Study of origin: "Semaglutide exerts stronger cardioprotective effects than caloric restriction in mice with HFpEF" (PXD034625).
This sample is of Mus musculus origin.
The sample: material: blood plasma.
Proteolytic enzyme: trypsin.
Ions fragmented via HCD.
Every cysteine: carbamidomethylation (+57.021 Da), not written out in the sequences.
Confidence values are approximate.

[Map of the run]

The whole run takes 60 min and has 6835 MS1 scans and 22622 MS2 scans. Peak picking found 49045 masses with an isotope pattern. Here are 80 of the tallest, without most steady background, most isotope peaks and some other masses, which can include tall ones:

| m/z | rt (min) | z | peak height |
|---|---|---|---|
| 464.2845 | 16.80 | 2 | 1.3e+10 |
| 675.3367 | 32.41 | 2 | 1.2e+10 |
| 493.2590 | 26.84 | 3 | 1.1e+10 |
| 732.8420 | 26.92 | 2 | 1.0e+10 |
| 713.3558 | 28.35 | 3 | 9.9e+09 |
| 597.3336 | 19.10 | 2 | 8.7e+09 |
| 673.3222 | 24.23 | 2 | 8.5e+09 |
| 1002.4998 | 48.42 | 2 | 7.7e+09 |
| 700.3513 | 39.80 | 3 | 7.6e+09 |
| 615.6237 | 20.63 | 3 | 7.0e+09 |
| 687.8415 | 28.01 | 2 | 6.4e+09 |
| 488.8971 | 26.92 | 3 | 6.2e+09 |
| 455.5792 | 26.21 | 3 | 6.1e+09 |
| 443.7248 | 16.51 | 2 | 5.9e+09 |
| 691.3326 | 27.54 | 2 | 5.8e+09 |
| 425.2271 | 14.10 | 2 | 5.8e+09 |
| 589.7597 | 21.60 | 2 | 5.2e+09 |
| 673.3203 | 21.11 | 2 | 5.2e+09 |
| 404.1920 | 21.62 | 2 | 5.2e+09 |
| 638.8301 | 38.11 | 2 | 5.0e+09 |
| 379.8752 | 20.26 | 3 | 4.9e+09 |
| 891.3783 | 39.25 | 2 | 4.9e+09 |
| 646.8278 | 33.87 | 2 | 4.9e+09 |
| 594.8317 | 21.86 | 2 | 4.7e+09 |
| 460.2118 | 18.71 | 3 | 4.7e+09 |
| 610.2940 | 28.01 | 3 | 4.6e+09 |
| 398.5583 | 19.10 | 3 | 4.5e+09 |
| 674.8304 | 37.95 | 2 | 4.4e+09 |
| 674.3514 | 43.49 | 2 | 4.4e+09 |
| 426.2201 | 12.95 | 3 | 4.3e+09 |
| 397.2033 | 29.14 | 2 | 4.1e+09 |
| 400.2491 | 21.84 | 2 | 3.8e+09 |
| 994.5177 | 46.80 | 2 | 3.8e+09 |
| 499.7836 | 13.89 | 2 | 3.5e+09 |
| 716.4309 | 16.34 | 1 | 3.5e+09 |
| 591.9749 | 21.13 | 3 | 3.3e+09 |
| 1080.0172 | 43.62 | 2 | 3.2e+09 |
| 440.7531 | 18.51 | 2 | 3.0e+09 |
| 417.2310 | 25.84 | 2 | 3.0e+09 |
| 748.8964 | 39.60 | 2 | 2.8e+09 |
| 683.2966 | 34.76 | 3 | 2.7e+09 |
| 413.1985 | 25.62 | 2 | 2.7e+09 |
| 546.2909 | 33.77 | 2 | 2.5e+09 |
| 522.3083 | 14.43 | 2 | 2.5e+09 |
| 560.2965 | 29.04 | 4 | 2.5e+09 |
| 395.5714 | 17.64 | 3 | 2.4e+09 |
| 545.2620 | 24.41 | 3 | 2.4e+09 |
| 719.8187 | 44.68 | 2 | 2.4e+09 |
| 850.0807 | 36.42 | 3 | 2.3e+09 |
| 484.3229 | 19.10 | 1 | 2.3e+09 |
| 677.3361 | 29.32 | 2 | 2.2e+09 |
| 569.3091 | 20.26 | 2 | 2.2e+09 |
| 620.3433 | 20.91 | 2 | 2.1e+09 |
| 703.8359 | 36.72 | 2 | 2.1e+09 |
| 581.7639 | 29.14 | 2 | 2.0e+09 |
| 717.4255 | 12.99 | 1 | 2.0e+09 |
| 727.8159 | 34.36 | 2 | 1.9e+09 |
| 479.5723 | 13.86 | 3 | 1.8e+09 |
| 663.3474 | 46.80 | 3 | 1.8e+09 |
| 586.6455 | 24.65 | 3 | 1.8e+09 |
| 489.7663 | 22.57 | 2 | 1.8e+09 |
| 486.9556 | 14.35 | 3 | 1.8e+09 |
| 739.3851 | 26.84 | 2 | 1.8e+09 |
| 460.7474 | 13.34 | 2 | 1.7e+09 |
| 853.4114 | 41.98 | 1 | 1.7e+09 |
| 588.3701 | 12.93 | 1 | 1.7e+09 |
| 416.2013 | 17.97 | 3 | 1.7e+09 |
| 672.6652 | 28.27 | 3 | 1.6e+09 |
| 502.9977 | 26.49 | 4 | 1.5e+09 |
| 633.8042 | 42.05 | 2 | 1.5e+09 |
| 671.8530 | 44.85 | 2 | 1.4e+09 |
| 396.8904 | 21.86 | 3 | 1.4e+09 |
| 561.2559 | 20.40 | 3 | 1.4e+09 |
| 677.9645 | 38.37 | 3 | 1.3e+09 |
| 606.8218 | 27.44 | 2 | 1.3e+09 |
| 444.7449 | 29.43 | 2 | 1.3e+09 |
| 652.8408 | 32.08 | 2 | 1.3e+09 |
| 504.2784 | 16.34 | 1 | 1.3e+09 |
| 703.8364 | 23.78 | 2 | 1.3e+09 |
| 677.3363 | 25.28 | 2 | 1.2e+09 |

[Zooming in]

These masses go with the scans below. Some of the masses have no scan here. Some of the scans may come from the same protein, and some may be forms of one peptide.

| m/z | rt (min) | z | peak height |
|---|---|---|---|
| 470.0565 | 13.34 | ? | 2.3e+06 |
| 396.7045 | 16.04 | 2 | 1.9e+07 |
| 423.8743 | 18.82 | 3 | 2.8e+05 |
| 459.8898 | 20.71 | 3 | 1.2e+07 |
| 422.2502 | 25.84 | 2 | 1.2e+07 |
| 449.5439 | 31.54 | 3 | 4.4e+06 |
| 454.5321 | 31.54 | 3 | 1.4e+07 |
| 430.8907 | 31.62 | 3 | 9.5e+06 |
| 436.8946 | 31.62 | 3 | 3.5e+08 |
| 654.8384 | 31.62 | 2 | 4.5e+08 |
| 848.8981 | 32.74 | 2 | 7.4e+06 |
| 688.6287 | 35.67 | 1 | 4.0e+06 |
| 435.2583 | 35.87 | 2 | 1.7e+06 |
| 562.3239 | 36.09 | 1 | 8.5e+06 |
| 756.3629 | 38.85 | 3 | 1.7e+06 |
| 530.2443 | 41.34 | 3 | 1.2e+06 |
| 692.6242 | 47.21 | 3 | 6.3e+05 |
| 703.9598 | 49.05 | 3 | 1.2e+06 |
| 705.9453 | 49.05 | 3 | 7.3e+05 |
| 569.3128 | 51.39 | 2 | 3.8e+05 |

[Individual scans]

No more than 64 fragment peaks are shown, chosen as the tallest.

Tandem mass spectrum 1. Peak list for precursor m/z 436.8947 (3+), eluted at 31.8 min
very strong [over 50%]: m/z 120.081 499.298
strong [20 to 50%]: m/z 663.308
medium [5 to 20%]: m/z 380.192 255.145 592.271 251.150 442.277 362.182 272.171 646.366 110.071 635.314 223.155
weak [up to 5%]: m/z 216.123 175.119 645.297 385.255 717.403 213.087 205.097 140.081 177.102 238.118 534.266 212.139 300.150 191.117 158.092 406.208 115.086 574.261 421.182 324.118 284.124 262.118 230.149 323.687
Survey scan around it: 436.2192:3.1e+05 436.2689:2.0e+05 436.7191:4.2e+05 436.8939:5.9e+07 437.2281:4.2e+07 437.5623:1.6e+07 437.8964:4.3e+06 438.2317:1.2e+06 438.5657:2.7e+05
Ions assigned: y1 = 175.119, y2 = 272.171, y3 = 385.255, y4 = 442.277, y5 = 499.298, y6 = 646.366, y6++ = 323.687, y7 = 717.403, b2 = 251.150, b3 = 380.192, b5 = 592.271, b6 = 663.308, y1-NH3 = 158.092, y2-NH3 = 255.145, b3-H2O = 362.182, b5-H2O = 574.261, b6-H2O = 645.297, a2 = 223.155, a6 = 635.314, int(FG-CO) = 177.102, int(FG) = 205.097, int(PD) = 213.087, int(FGG) = 262.118, int(PDA) = 284.124, imm. H = 110.071, imm. F = 120.081
Best hit: HLEPDAFGGLPR - near certain, 99%

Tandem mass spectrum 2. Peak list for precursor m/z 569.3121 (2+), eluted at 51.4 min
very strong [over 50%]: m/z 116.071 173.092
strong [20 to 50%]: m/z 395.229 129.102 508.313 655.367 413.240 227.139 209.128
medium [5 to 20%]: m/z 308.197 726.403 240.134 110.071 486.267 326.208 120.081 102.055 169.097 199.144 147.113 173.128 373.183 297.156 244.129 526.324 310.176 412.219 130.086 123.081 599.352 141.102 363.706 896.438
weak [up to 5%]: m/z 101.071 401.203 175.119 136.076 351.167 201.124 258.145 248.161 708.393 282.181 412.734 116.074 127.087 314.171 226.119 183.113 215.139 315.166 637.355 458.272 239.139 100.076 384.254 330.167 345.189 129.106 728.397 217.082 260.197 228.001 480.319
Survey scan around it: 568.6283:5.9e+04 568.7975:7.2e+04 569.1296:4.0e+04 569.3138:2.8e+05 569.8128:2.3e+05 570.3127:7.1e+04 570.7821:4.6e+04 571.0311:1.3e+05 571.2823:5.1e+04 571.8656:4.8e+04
Ions assigned: y1 = 116.071, y2 = 173.092, y3 = 244.129, y4 = 315.166, y5 = 412.219, b2 = 227.139, b3 = 326.208, b4 = 413.240, b5 = 526.324, b6 = 655.367, b7 = 726.403, y3-H2O = 226.119, y4-H2O = 297.156, b2-H2O = 209.128, b3-H2O = 308.197, b4-H2O = 395.229, b5-H2O = 508.313, b6-H2O = 637.355, b7-H2O = 708.393, a2 = 199.144, int(AP-CO) = 141.102, int(AP) = 169.097, int(TV-CO) = 173.128, int(TV-H2O) = 183.113, int(TV) = 201.124, int(APA) = 240.134, int(IEA) = 314.171, int(SIE) = 330.167, int(SIEA) = 401.203, imm. E = 102.055
Best hit: (+26.02)-VTVSIEAPAAGP - very likely, 90%

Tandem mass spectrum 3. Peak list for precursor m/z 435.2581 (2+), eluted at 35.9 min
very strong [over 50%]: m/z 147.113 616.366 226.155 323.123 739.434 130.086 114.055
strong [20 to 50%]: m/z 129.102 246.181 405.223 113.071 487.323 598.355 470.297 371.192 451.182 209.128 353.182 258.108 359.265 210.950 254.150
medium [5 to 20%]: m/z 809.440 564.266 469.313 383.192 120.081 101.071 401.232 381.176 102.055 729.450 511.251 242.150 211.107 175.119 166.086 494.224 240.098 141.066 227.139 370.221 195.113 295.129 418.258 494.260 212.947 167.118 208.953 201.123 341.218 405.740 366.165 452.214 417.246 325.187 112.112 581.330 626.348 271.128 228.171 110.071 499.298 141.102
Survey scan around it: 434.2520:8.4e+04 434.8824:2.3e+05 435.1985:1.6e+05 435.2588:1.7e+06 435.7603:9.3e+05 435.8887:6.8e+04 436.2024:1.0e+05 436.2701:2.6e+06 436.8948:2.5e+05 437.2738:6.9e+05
Ions assigned: y1 = 147.113, y2 = 246.181, y3 = 359.265, y4 = 487.323, y5 = 616.366, y6 = 729.450, b1 = 141.066, b2 = 254.150, b3 = 383.192, b4 = 511.251, y1-H2O = 129.102, y1-NH3 = 130.086, y2-H2O = 228.171, y4-H2O = 469.313, y4-NH3 = 470.297, y5-H2O = 598.355, b3-NH3 = 366.165, b4-NH3 = 494.224, a1 = 113.071, a2 = 226.155, int(EQ-H2O) = 240.098, int(QL) = 242.150, int(EQ) = 258.108, int(QLV) = 341.218, int(LEQ-H2O) = 353.182, int(LEQ) = 371.192, imm. Q = 101.071, imm. E = 102.055
Best hit: (+26.02)-NLEQLVK - very likely, 90%

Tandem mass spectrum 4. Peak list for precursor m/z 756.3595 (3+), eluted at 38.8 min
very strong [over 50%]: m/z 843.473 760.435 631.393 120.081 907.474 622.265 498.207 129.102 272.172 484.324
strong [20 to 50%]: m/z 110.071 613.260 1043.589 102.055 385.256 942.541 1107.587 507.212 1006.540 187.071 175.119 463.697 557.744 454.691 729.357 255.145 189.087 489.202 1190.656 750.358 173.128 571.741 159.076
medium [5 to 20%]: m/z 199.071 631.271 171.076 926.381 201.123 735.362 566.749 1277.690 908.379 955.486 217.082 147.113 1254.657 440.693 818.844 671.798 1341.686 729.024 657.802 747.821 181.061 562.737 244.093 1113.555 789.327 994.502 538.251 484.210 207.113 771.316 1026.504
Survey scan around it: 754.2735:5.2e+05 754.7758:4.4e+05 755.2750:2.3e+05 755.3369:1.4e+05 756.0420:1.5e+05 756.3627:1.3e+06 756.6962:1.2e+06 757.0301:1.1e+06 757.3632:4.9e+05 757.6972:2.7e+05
Ions assigned: y1 = 175.119, y2 = 272.172, y3 = 385.256, y4 = 484.324, y5 = 631.393, y6 = 760.435, y7 = 907.474, y8 = 1006.540, y9 = 1107.587, y10 = 1254.657, y11 = 1341.686, b2 = 217.082, b7 = 789.327, b8 = 926.381, b8++ = 463.697, b9++ = 507.212, b11++ = 631.271, b14++ = 818.844, y2-NH3 = 255.145, y7-CH4SO = 843.473, y8-CH4SO = 942.541, y9-CH4SO = 1043.589, y10-CH4SO = 1190.656, y11-CH4SO = 1277.690, b2-H2O = 199.071, b7-H2O = 771.316, b8-H2O = 908.379, b8-H2O++ = 454.691, b9-H2O++ = 498.207, b10-H2O++ = 571.741, b11-H2O++ = 622.265, b12-H2O++ = 671.798, a1 = 102.055, a2 = 189.087, parent-H2O+++ = 750.358, int(GE-CO) = 159.076, int(TV-CO) = 173.128, int(GE) = 187.071, int(TV) = 201.123, imm. H = 110.071, imm. F = 120.081
Best hit: ESGEKEEHSFTVM(+15.99)EFVLPR - near certain, 99%

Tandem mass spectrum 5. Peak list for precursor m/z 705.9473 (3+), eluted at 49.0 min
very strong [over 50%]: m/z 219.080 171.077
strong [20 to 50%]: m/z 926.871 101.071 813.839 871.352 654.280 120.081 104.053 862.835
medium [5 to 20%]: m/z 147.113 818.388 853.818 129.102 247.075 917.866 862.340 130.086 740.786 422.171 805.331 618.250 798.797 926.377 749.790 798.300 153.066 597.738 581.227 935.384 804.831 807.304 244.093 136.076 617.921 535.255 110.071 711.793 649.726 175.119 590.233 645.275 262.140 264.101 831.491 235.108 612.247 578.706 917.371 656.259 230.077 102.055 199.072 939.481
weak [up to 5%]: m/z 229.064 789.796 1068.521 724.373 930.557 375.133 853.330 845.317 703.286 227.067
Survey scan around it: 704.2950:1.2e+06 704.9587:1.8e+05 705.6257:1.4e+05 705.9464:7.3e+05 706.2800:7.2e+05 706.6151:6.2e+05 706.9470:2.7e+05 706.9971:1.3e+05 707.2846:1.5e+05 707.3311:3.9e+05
Ions assigned: none
Best hit: no confident match

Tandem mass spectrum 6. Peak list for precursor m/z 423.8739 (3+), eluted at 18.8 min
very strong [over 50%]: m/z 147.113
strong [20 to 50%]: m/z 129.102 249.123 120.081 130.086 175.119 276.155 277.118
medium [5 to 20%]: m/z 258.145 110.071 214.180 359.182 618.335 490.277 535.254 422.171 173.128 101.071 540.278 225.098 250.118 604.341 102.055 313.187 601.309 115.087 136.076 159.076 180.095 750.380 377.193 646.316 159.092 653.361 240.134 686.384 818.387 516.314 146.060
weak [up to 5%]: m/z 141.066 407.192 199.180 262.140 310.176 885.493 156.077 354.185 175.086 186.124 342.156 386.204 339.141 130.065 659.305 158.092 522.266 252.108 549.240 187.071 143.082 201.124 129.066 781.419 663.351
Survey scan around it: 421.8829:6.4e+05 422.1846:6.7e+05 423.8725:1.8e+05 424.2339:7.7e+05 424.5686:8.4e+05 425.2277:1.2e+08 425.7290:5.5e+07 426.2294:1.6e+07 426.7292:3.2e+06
Ions assigned: y1 = 147.113, y2 = 262.140, y3 = 422.171, y4 = 535.254, y6 = 818.387, b2 = 201.124, y1-H2O = 129.102, y1-NH3 = 130.086, a2 = 173.128, int(SHN) = 339.141, imm. H = 110.071, imm. W = 159.092
Best hit: ISHNPWICDK - near certain, 99%

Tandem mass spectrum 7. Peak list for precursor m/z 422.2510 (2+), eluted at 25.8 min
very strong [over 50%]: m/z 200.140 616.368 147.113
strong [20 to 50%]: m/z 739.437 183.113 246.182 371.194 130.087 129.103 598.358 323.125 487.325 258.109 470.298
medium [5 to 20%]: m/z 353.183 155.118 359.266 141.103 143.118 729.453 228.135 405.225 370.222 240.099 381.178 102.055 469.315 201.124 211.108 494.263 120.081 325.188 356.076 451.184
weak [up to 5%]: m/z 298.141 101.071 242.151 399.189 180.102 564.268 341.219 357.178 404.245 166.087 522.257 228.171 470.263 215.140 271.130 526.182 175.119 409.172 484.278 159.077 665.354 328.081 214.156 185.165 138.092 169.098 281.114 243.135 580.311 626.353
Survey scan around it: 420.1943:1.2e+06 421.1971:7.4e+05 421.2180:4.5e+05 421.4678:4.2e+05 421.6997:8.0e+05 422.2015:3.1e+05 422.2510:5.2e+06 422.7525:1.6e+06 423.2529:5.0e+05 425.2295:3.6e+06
Relative to scan 3, this peptide measures about 26.01 Da lighter. The peaks in common include that scan's y1, y2, y3, y4, y5 and y6. Shifted by that mass: scan 3's b2 to 228.135, b3 to 357.178.
Ions assigned: y1 = 147.113, y2 = 246.182, y3 = 359.266, y4 = 487.325, y5 = 616.368, y6 = 729.453, b2 = 228.135, b3 = 357.178, y1-H2O = 129.103, y1-NH3 = 130.087, y2-H2O = 228.171, y4-H2O = 469.315, y4-NH3 = 470.298, y5-H2O = 598.358, b2-NH3 = 211.108, b5-H2O = 580.311, a2 = 200.140, int(QL-CO) = 214.156, int(LE-CO) = 215.140, int(EQ-H2O) = 240.099, int(QL) = 242.151, int(LE) = 243.135, int(EQ) = 258.109, int(QLV) = 341.219, int(LEQ-H2O) = 353.183, int(LEQ) = 371.194, int(EQLV) = 470.263, int(LEQL) = 484.278, imm. Q = 101.071, imm. E = 102.055
Best hit: NLEQLVK - near certain, 98%

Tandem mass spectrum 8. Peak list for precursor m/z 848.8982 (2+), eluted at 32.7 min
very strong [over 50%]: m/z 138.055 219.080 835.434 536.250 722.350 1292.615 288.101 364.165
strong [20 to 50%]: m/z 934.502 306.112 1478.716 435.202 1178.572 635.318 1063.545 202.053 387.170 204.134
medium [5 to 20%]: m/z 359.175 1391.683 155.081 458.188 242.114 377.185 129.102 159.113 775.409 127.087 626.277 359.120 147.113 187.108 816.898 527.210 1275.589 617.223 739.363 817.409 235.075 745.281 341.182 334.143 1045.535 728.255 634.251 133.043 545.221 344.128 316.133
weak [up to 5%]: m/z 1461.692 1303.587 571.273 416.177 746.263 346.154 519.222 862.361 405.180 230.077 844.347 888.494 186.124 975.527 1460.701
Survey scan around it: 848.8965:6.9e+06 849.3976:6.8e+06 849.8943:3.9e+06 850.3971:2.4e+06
Ions assigned: y1 = 147.113, y2 = 204.134, y3 = 364.165, y4 = 435.202, y5 = 536.250, y6 = 635.318, y7 = 722.350, y8 = 835.434, y9 = 934.502, y10 = 1063.545, y11 = 1178.572, y12 = 1292.615, y13 = 1391.683, y14 = 1478.716, b2 = 219.080, b3 = 306.112, b4 = 405.180, b5 = 519.222, b6 = 634.251, b8 = 862.361, y1-H2O = 129.102, y2-H2O = 186.124, y2-NH3 = 187.108, y3-H2O = 346.154, y10-H2O = 1045.535, y12-NH3 = 1275.589, y14-H2O = 1460.701, y14-NH3 = 1461.692, b2-CH4SO = 155.081, b3-CH4SO = 242.114, b3-H2O = 288.101, b4-CH4SO = 341.182, b4-H2O = 387.170, b6-NH3 = 617.223, b7-H2O = 745.281, b7-NH3 = 746.263, b8-H2O = 844.347, a4 = 377.185, parent-CH4SO++ = 816.898, int(ND) = 230.077, int(M(+15.99)S) = 235.075, int(M(+15.99)SV-H2O) = 316.133, int(M(+15.99)SV) = 334.143, int(NDE) = 359.120, int(SVND) = 416.177, int(VNDE) = 458.188, imm. C(cam) = 133.043
Best hit: AM(+15.99)SVNDEVLSVTACGK - near certain, 99%

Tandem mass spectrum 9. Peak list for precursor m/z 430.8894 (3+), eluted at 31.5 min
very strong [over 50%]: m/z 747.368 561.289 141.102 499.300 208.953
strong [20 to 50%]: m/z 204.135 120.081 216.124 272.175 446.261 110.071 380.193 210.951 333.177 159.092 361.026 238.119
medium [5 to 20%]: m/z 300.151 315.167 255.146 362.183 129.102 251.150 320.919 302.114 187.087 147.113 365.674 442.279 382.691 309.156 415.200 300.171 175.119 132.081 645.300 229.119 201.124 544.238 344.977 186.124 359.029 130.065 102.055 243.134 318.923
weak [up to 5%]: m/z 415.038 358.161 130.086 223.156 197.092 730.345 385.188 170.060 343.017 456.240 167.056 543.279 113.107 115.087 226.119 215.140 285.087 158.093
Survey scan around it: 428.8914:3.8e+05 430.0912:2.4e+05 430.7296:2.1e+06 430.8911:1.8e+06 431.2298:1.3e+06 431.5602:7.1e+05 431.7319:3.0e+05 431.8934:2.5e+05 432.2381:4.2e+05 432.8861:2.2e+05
Compared with scan 1, the neutral mass is about 18.02 Da lighter. Shared peaks include that scan's b2, b3, y1, y2, y4 and y5. Shifted by that mass: that scan's b6 to 645.300.
Ions assigned: y1 = 175.119, y2 = 272.175, y4 = 442.279, y5 = 499.300, y9++ = 456.240, b2 = 251.150, b3 = 380.193, b6 = 645.300, y1-NH3 = 158.093, y2-NH3 = 255.146, b3-H2O = 362.183, a2 = 223.156, imm. E = 102.055, imm. H = 110.071, imm. F = 120.081
Best hit: HLEPD(-18.01)AFGGLPR - very likely, 85%

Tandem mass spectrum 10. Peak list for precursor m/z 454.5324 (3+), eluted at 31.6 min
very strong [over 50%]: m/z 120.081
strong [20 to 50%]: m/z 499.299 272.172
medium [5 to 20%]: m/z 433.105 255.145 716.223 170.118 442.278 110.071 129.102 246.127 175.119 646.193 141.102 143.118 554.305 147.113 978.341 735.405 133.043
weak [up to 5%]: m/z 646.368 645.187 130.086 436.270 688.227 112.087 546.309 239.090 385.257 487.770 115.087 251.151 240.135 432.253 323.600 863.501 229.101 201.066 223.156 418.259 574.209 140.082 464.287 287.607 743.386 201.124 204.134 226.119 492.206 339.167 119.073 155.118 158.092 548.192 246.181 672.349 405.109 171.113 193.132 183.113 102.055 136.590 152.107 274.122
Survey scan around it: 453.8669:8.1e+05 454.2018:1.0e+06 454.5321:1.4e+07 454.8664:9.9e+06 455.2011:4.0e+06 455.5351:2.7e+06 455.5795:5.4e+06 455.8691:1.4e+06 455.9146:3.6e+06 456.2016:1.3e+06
Compared with scan 1, the neutral mass is about 52.91 Da heavier. Recurring here: that scan's b2, y1, y2, y3, y4, y5 and y6. Shifted by that mass: scan 1's b3 to 433.105, b5 to 645.187, b6 to 716.223.
Ions assigned: y1 = 175.119, y2 = 272.172, y2++ = 136.590, y3 = 385.257, y3++ = 193.132, y4 = 442.278, y5 = 499.299, y6 = 646.368, b2 = 251.151, b3 = 433.105, b5 = 645.187, b6 = 716.223, y1-NH3 = 158.092, y2-NH3 = 255.145, a2 = 223.156, a3 = 405.109, a6 = 688.227, int(GL-CO) = 143.118, int(GL) = 171.113, imm. H = 110.071, imm. R-NH3 = 112.087, imm. F = 120.081
Best hit: HLEPDAFGGLPR with an iron(III) ion in place of three protons (+52.911 Da) (unlocalised) - very likely, 90%

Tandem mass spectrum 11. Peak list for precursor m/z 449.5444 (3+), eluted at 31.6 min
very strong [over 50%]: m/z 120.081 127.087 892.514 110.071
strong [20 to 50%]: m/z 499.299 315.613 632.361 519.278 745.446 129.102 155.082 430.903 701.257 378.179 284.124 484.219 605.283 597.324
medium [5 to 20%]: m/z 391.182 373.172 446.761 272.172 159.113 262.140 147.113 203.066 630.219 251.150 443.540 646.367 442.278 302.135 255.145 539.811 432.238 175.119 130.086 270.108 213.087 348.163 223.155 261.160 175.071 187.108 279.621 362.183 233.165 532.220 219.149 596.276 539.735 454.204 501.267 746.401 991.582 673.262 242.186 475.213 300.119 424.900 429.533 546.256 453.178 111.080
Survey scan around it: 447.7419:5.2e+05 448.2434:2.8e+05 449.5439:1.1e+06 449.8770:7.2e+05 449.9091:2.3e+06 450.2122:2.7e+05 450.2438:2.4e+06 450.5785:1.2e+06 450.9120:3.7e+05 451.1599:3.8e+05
Relative to scan 1, this peptide measures about 37.95 Da heavier. Shared peaks include that scan's b2, y1, y2, y4, y5 and y6. Moved by the same mass: scan 1's b5 to 630.219, b6 to 701.257.
Ions assigned: y1 = 175.119, y2 = 272.172, y4 = 442.278, y5 = 499.299, y6 = 646.367, y9++ = 484.219, y11++ = 605.283, b2 = 251.150, b5 = 630.219, b5++ = 315.613, b6 = 701.257, b8++ = 453.178, y2-NH3 = 255.145, y9-H2O++ = 475.213, y10-H2O++ = 539.735, y11-H2O++ = 596.276, b3-H2O = 362.183, a2 = 223.155, a6 = 673.262, parent-H2O+++ = 443.540, imm. H = 110.071, imm. F = 120.081
Best hit: HLEPDAFGGLPR with a calcium ion in place of two protons (+37.947 Da) (unlocalised) - very likely, 90%

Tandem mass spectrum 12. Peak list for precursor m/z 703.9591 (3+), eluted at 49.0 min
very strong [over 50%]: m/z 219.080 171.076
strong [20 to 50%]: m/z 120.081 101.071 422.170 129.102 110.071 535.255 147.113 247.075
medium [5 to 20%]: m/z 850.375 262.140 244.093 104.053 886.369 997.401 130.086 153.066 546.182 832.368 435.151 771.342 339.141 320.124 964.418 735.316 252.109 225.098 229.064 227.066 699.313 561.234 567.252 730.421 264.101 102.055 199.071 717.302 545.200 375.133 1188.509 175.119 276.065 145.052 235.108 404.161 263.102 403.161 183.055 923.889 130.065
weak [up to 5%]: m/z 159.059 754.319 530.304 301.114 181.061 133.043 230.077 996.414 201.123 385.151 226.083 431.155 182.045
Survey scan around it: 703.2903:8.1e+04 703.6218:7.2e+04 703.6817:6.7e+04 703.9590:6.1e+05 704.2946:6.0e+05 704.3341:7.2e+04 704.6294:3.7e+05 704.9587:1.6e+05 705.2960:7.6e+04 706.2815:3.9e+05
Against scan 6, this peptide measures about 840.26 Da heavier. Recurring here: scan 6's y1, y2, y3 and y4.
Ions assigned: y1 = 147.113, y2 = 262.140, y3 = 422.170, y4 = 535.255, y6 = 850.375, y7 = 964.418, y9 = 1188.509, b2 = 247.075, b3 = 375.133, y1-H2O = 129.102, y1-NH3 = 130.086, y3-H2O = 404.161, y5-H2O = 735.316, y6-H2O = 832.368, y15-NH3++ = 923.889, b2-H2O = 229.064, a2 = 219.080, int(IS) = 201.123, int(SH) = 225.098, int(FD-CO) = 235.108, int(QD) = 244.093, int(HN) = 252.109, int(FD) = 263.102, int(CD) = 276.065, int(QDG) = 301.114, int(DGF) = 320.124, int(SHN) = 339.141, int(DGFD) = 435.151, imm. Q = 101.071, imm. M = 104.053, imm. H = 110.071, imm. F = 120.081, imm. C(cam) = 133.043
Best hit: DMQDGFDISHNPW(+31.99)ICDK - very likely, 90%

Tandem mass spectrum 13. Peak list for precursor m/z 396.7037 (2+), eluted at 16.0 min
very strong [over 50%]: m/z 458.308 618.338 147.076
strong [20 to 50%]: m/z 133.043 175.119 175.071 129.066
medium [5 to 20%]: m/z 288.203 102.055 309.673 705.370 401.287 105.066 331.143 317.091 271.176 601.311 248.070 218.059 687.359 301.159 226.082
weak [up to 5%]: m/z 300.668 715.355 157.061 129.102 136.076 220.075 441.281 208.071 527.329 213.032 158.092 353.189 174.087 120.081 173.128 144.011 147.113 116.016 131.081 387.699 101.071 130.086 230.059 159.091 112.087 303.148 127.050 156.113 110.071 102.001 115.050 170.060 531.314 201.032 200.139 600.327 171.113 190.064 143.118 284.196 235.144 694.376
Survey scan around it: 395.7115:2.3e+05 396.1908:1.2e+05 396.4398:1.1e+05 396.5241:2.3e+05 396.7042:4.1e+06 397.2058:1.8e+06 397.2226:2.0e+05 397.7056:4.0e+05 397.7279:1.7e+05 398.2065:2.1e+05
Ions assigned: y1 = 175.119, y2 = 288.203, y3 = 401.287, y4 = 458.308, y5 = 618.338, y5++ = 309.673, y6 = 705.370, y6++ = 353.189, b2 = 175.071, y1-NH3 = 158.092, y2-NH3 = 271.176, y4-NH3 = 441.281, y5-NH3 = 601.311, y5-NH3++ = 301.159, y6-H2O = 687.359, b2-H2O = 157.061, b3-H2O = 317.091, a2 = 147.076, parent-H2O++ = 387.699, int(GL-CO) = 143.118, int(GL) = 171.113, int(CG-CO) = 190.064, int(CG) = 218.059, int(SC-CO) = 220.075, int(SC-H2O) = 230.059, int(SC) = 248.070, int(GLL) = 284.196, int(CGL) = 331.143, imm. R-NH3 = 112.087, imm. C(cam) = 133.043
Best hit: SSCGLLR - near certain, 99%

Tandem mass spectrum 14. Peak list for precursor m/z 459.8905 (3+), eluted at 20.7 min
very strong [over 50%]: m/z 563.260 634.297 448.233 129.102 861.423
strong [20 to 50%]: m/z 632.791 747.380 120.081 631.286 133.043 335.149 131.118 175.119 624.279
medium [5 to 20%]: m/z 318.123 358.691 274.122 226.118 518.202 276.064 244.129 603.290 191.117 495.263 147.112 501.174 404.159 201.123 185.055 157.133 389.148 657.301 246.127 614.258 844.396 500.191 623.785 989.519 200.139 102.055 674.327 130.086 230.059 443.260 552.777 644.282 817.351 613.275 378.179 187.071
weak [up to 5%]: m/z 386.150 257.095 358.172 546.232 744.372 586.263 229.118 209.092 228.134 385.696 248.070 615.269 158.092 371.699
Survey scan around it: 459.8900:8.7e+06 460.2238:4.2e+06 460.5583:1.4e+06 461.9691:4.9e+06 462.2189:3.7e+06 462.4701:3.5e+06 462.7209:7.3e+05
Ions assigned: y1 = 175.119, y2 = 335.149, y3 = 448.233, y4 = 563.260, y5 = 634.297, y6 = 747.380, y7 = 861.423, y8 = 989.519, y8++ = 495.263, y9++ = 552.777, y10++ = 632.791, b2 = 274.122, b3 = 389.148, b5 = 631.286, b6 = 744.372, y1-NH3 = 158.092, y2-NH3 = 318.123, y4-NH3 = 546.232, y7-NH3 = 844.396, y10-H2O++ = 623.785, y10-NH3++ = 624.279, b5-H2O = 613.275, b5-NH3 = 614.258, a2 = 246.127, a5 = 603.290, int(AD) = 187.071, int(NL-CO) = 200.139, int(DL-CO) = 201.123, int(NL) = 228.134, int(DL) = 229.118, int(DK) = 244.129, int(CD-CO) = 248.070, int(CD) = 276.064, int(DKN) = 358.172, int(CDK) = 404.159, int(CDKN) = 518.202, imm. C(cam) = 133.043
Best hit: ICDKNLADLCR - near certain, 99%

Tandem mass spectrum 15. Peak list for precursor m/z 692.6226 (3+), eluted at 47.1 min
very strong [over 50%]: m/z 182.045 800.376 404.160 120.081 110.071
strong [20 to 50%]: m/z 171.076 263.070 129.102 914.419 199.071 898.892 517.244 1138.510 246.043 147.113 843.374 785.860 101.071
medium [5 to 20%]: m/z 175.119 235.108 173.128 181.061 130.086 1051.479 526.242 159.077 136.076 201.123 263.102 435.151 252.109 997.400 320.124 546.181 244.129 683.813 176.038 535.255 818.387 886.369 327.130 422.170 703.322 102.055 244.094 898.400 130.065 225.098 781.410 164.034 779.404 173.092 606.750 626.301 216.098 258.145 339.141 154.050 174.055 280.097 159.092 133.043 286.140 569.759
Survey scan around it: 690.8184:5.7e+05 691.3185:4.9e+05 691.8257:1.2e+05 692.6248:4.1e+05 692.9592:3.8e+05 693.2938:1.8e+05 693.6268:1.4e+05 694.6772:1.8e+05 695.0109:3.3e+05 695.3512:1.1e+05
Ions assigned: none
Best hit: no peptide assigned

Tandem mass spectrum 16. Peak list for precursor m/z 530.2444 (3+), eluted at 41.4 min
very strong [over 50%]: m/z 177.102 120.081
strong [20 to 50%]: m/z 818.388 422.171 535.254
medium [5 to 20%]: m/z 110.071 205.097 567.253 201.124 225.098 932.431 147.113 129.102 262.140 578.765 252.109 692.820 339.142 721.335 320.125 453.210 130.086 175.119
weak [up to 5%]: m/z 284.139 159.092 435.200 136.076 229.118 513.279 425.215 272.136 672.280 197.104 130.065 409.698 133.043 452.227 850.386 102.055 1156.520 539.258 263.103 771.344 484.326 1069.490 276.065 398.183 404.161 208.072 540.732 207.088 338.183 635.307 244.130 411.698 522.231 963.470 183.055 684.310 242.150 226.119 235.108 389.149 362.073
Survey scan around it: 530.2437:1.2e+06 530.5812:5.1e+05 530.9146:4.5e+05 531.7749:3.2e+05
Against scan 6, this peptide measures about 319.11 Da heavier. Recurring here: scan 6's y1, y2, y3, y4 and y6.
Ions assigned: y1 = 147.113, y2 = 262.140, y3 = 422.171, y4 = 535.254, y5 = 721.335, y6 = 818.388, y6++ = 409.698, y7 = 932.431, y8 = 1069.490, y9 = 1156.520, y9++ = 578.765, y10++ = 635.307, y11++ = 692.820, b2 = 205.097, b3 = 320.125, b7 = 771.344, y1-H2O = 129.102, y1-NH3 = 130.086, y2-H2O = 244.130, y3-H2O = 404.161, y11-NH3++ = 684.310, b8-H2O = 850.386, a2 = 177.102, int(SH-CO) = 197.104, int(IS) = 201.124, int(SH-H2O) = 207.088, int(SH) = 225.098, int(DI) = 229.118, int(FD-CO) = 235.108, int(HN) = 252.109, int(FD) = 263.103, int(CD) = 276.065, int(PW) = 284.139, int(ISH) = 338.183, int(SHN) = 339.142, int(ICD) = 389.149, int(NPW) = 398.183, int(ISHN) = 452.227, int(DISH) = 453.210, int(PWICD) = 672.280, imm. H = 110.071, imm. F = 120.081, imm. C(cam) = 133.043, imm. W = 159.092
Best hit: GFDISHNPWICDK - near certain, 99%

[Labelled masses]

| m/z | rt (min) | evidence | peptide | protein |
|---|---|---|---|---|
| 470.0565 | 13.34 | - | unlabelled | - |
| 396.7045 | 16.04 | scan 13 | SSCGLLR | Cpn2 |
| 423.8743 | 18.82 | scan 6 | ISHNPWICDK | Lrg1 |
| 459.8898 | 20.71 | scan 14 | ICDKNLADLCR | Lrg1 |
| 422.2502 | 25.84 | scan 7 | NLEQLVK | Cpn2 (or a close relative) |
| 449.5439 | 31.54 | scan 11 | HLEPDAFGGLPR and a calcium ion in place of two protons (+37.947 Da), position not fixed by the fragments | Cpn2 |
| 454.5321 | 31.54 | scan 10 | HLEPDAFGGLPR with an iron(III) ion in place of three protons (+52.911 Da) (unlocalised) | Cpn2 |
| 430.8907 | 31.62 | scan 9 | HLEPD(-18.01)AFGGLPR | Cpn2 |
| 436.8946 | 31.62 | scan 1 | HLEPDAFGGLPR | Cpn2 |
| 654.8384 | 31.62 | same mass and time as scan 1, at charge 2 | HLEPDAFGGLPR | Cpn2 |
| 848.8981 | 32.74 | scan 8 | AM(+15.99)SVNDEVLSVTACGK | Mug1 |
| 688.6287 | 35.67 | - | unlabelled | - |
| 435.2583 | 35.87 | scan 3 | (+26.02)-NLEQLVK | Cpn2 (or a close relative) |
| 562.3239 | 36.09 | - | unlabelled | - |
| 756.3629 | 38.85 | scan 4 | ESGEKEEHSFTVM(+15.99)EFVLPR | Mug1 |
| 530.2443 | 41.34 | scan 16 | GFDISHNPWICDK | Lrg1 |
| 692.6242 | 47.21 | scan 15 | unlabelled | - |
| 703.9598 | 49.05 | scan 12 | DMQDGFDISHNPW(+31.99)ICDK | Lrg1 |
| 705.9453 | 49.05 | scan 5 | unlabelled | - |
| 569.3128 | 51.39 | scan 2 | (+26.02)-VTVSIEAPAAGP | Cpn2 |

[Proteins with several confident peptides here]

- Scans 1, 2, 3, 7, 9, 10, 11 and 13: 4 peptides of Carboxypeptidase N subunit 2 (Cpn2, Q9DBB9). These scans cover residues 87-98, 335-341 and 529-547 of its 547 residues. 1 of the peptides could also come from a close relative.
- Scans 4 and 8: 2 peptides of Murinoglobulin-1 (Mug1, P28665). These scans cover residues 210-228 and 238-253 of its 1476 residues.
- Scans 6, 12, 14 and 16: 4 peptides of Leucine-rich HEV glycoprotein (Lrg1, Q91XL1). These scans cover residues 282-305 of its 342 residues.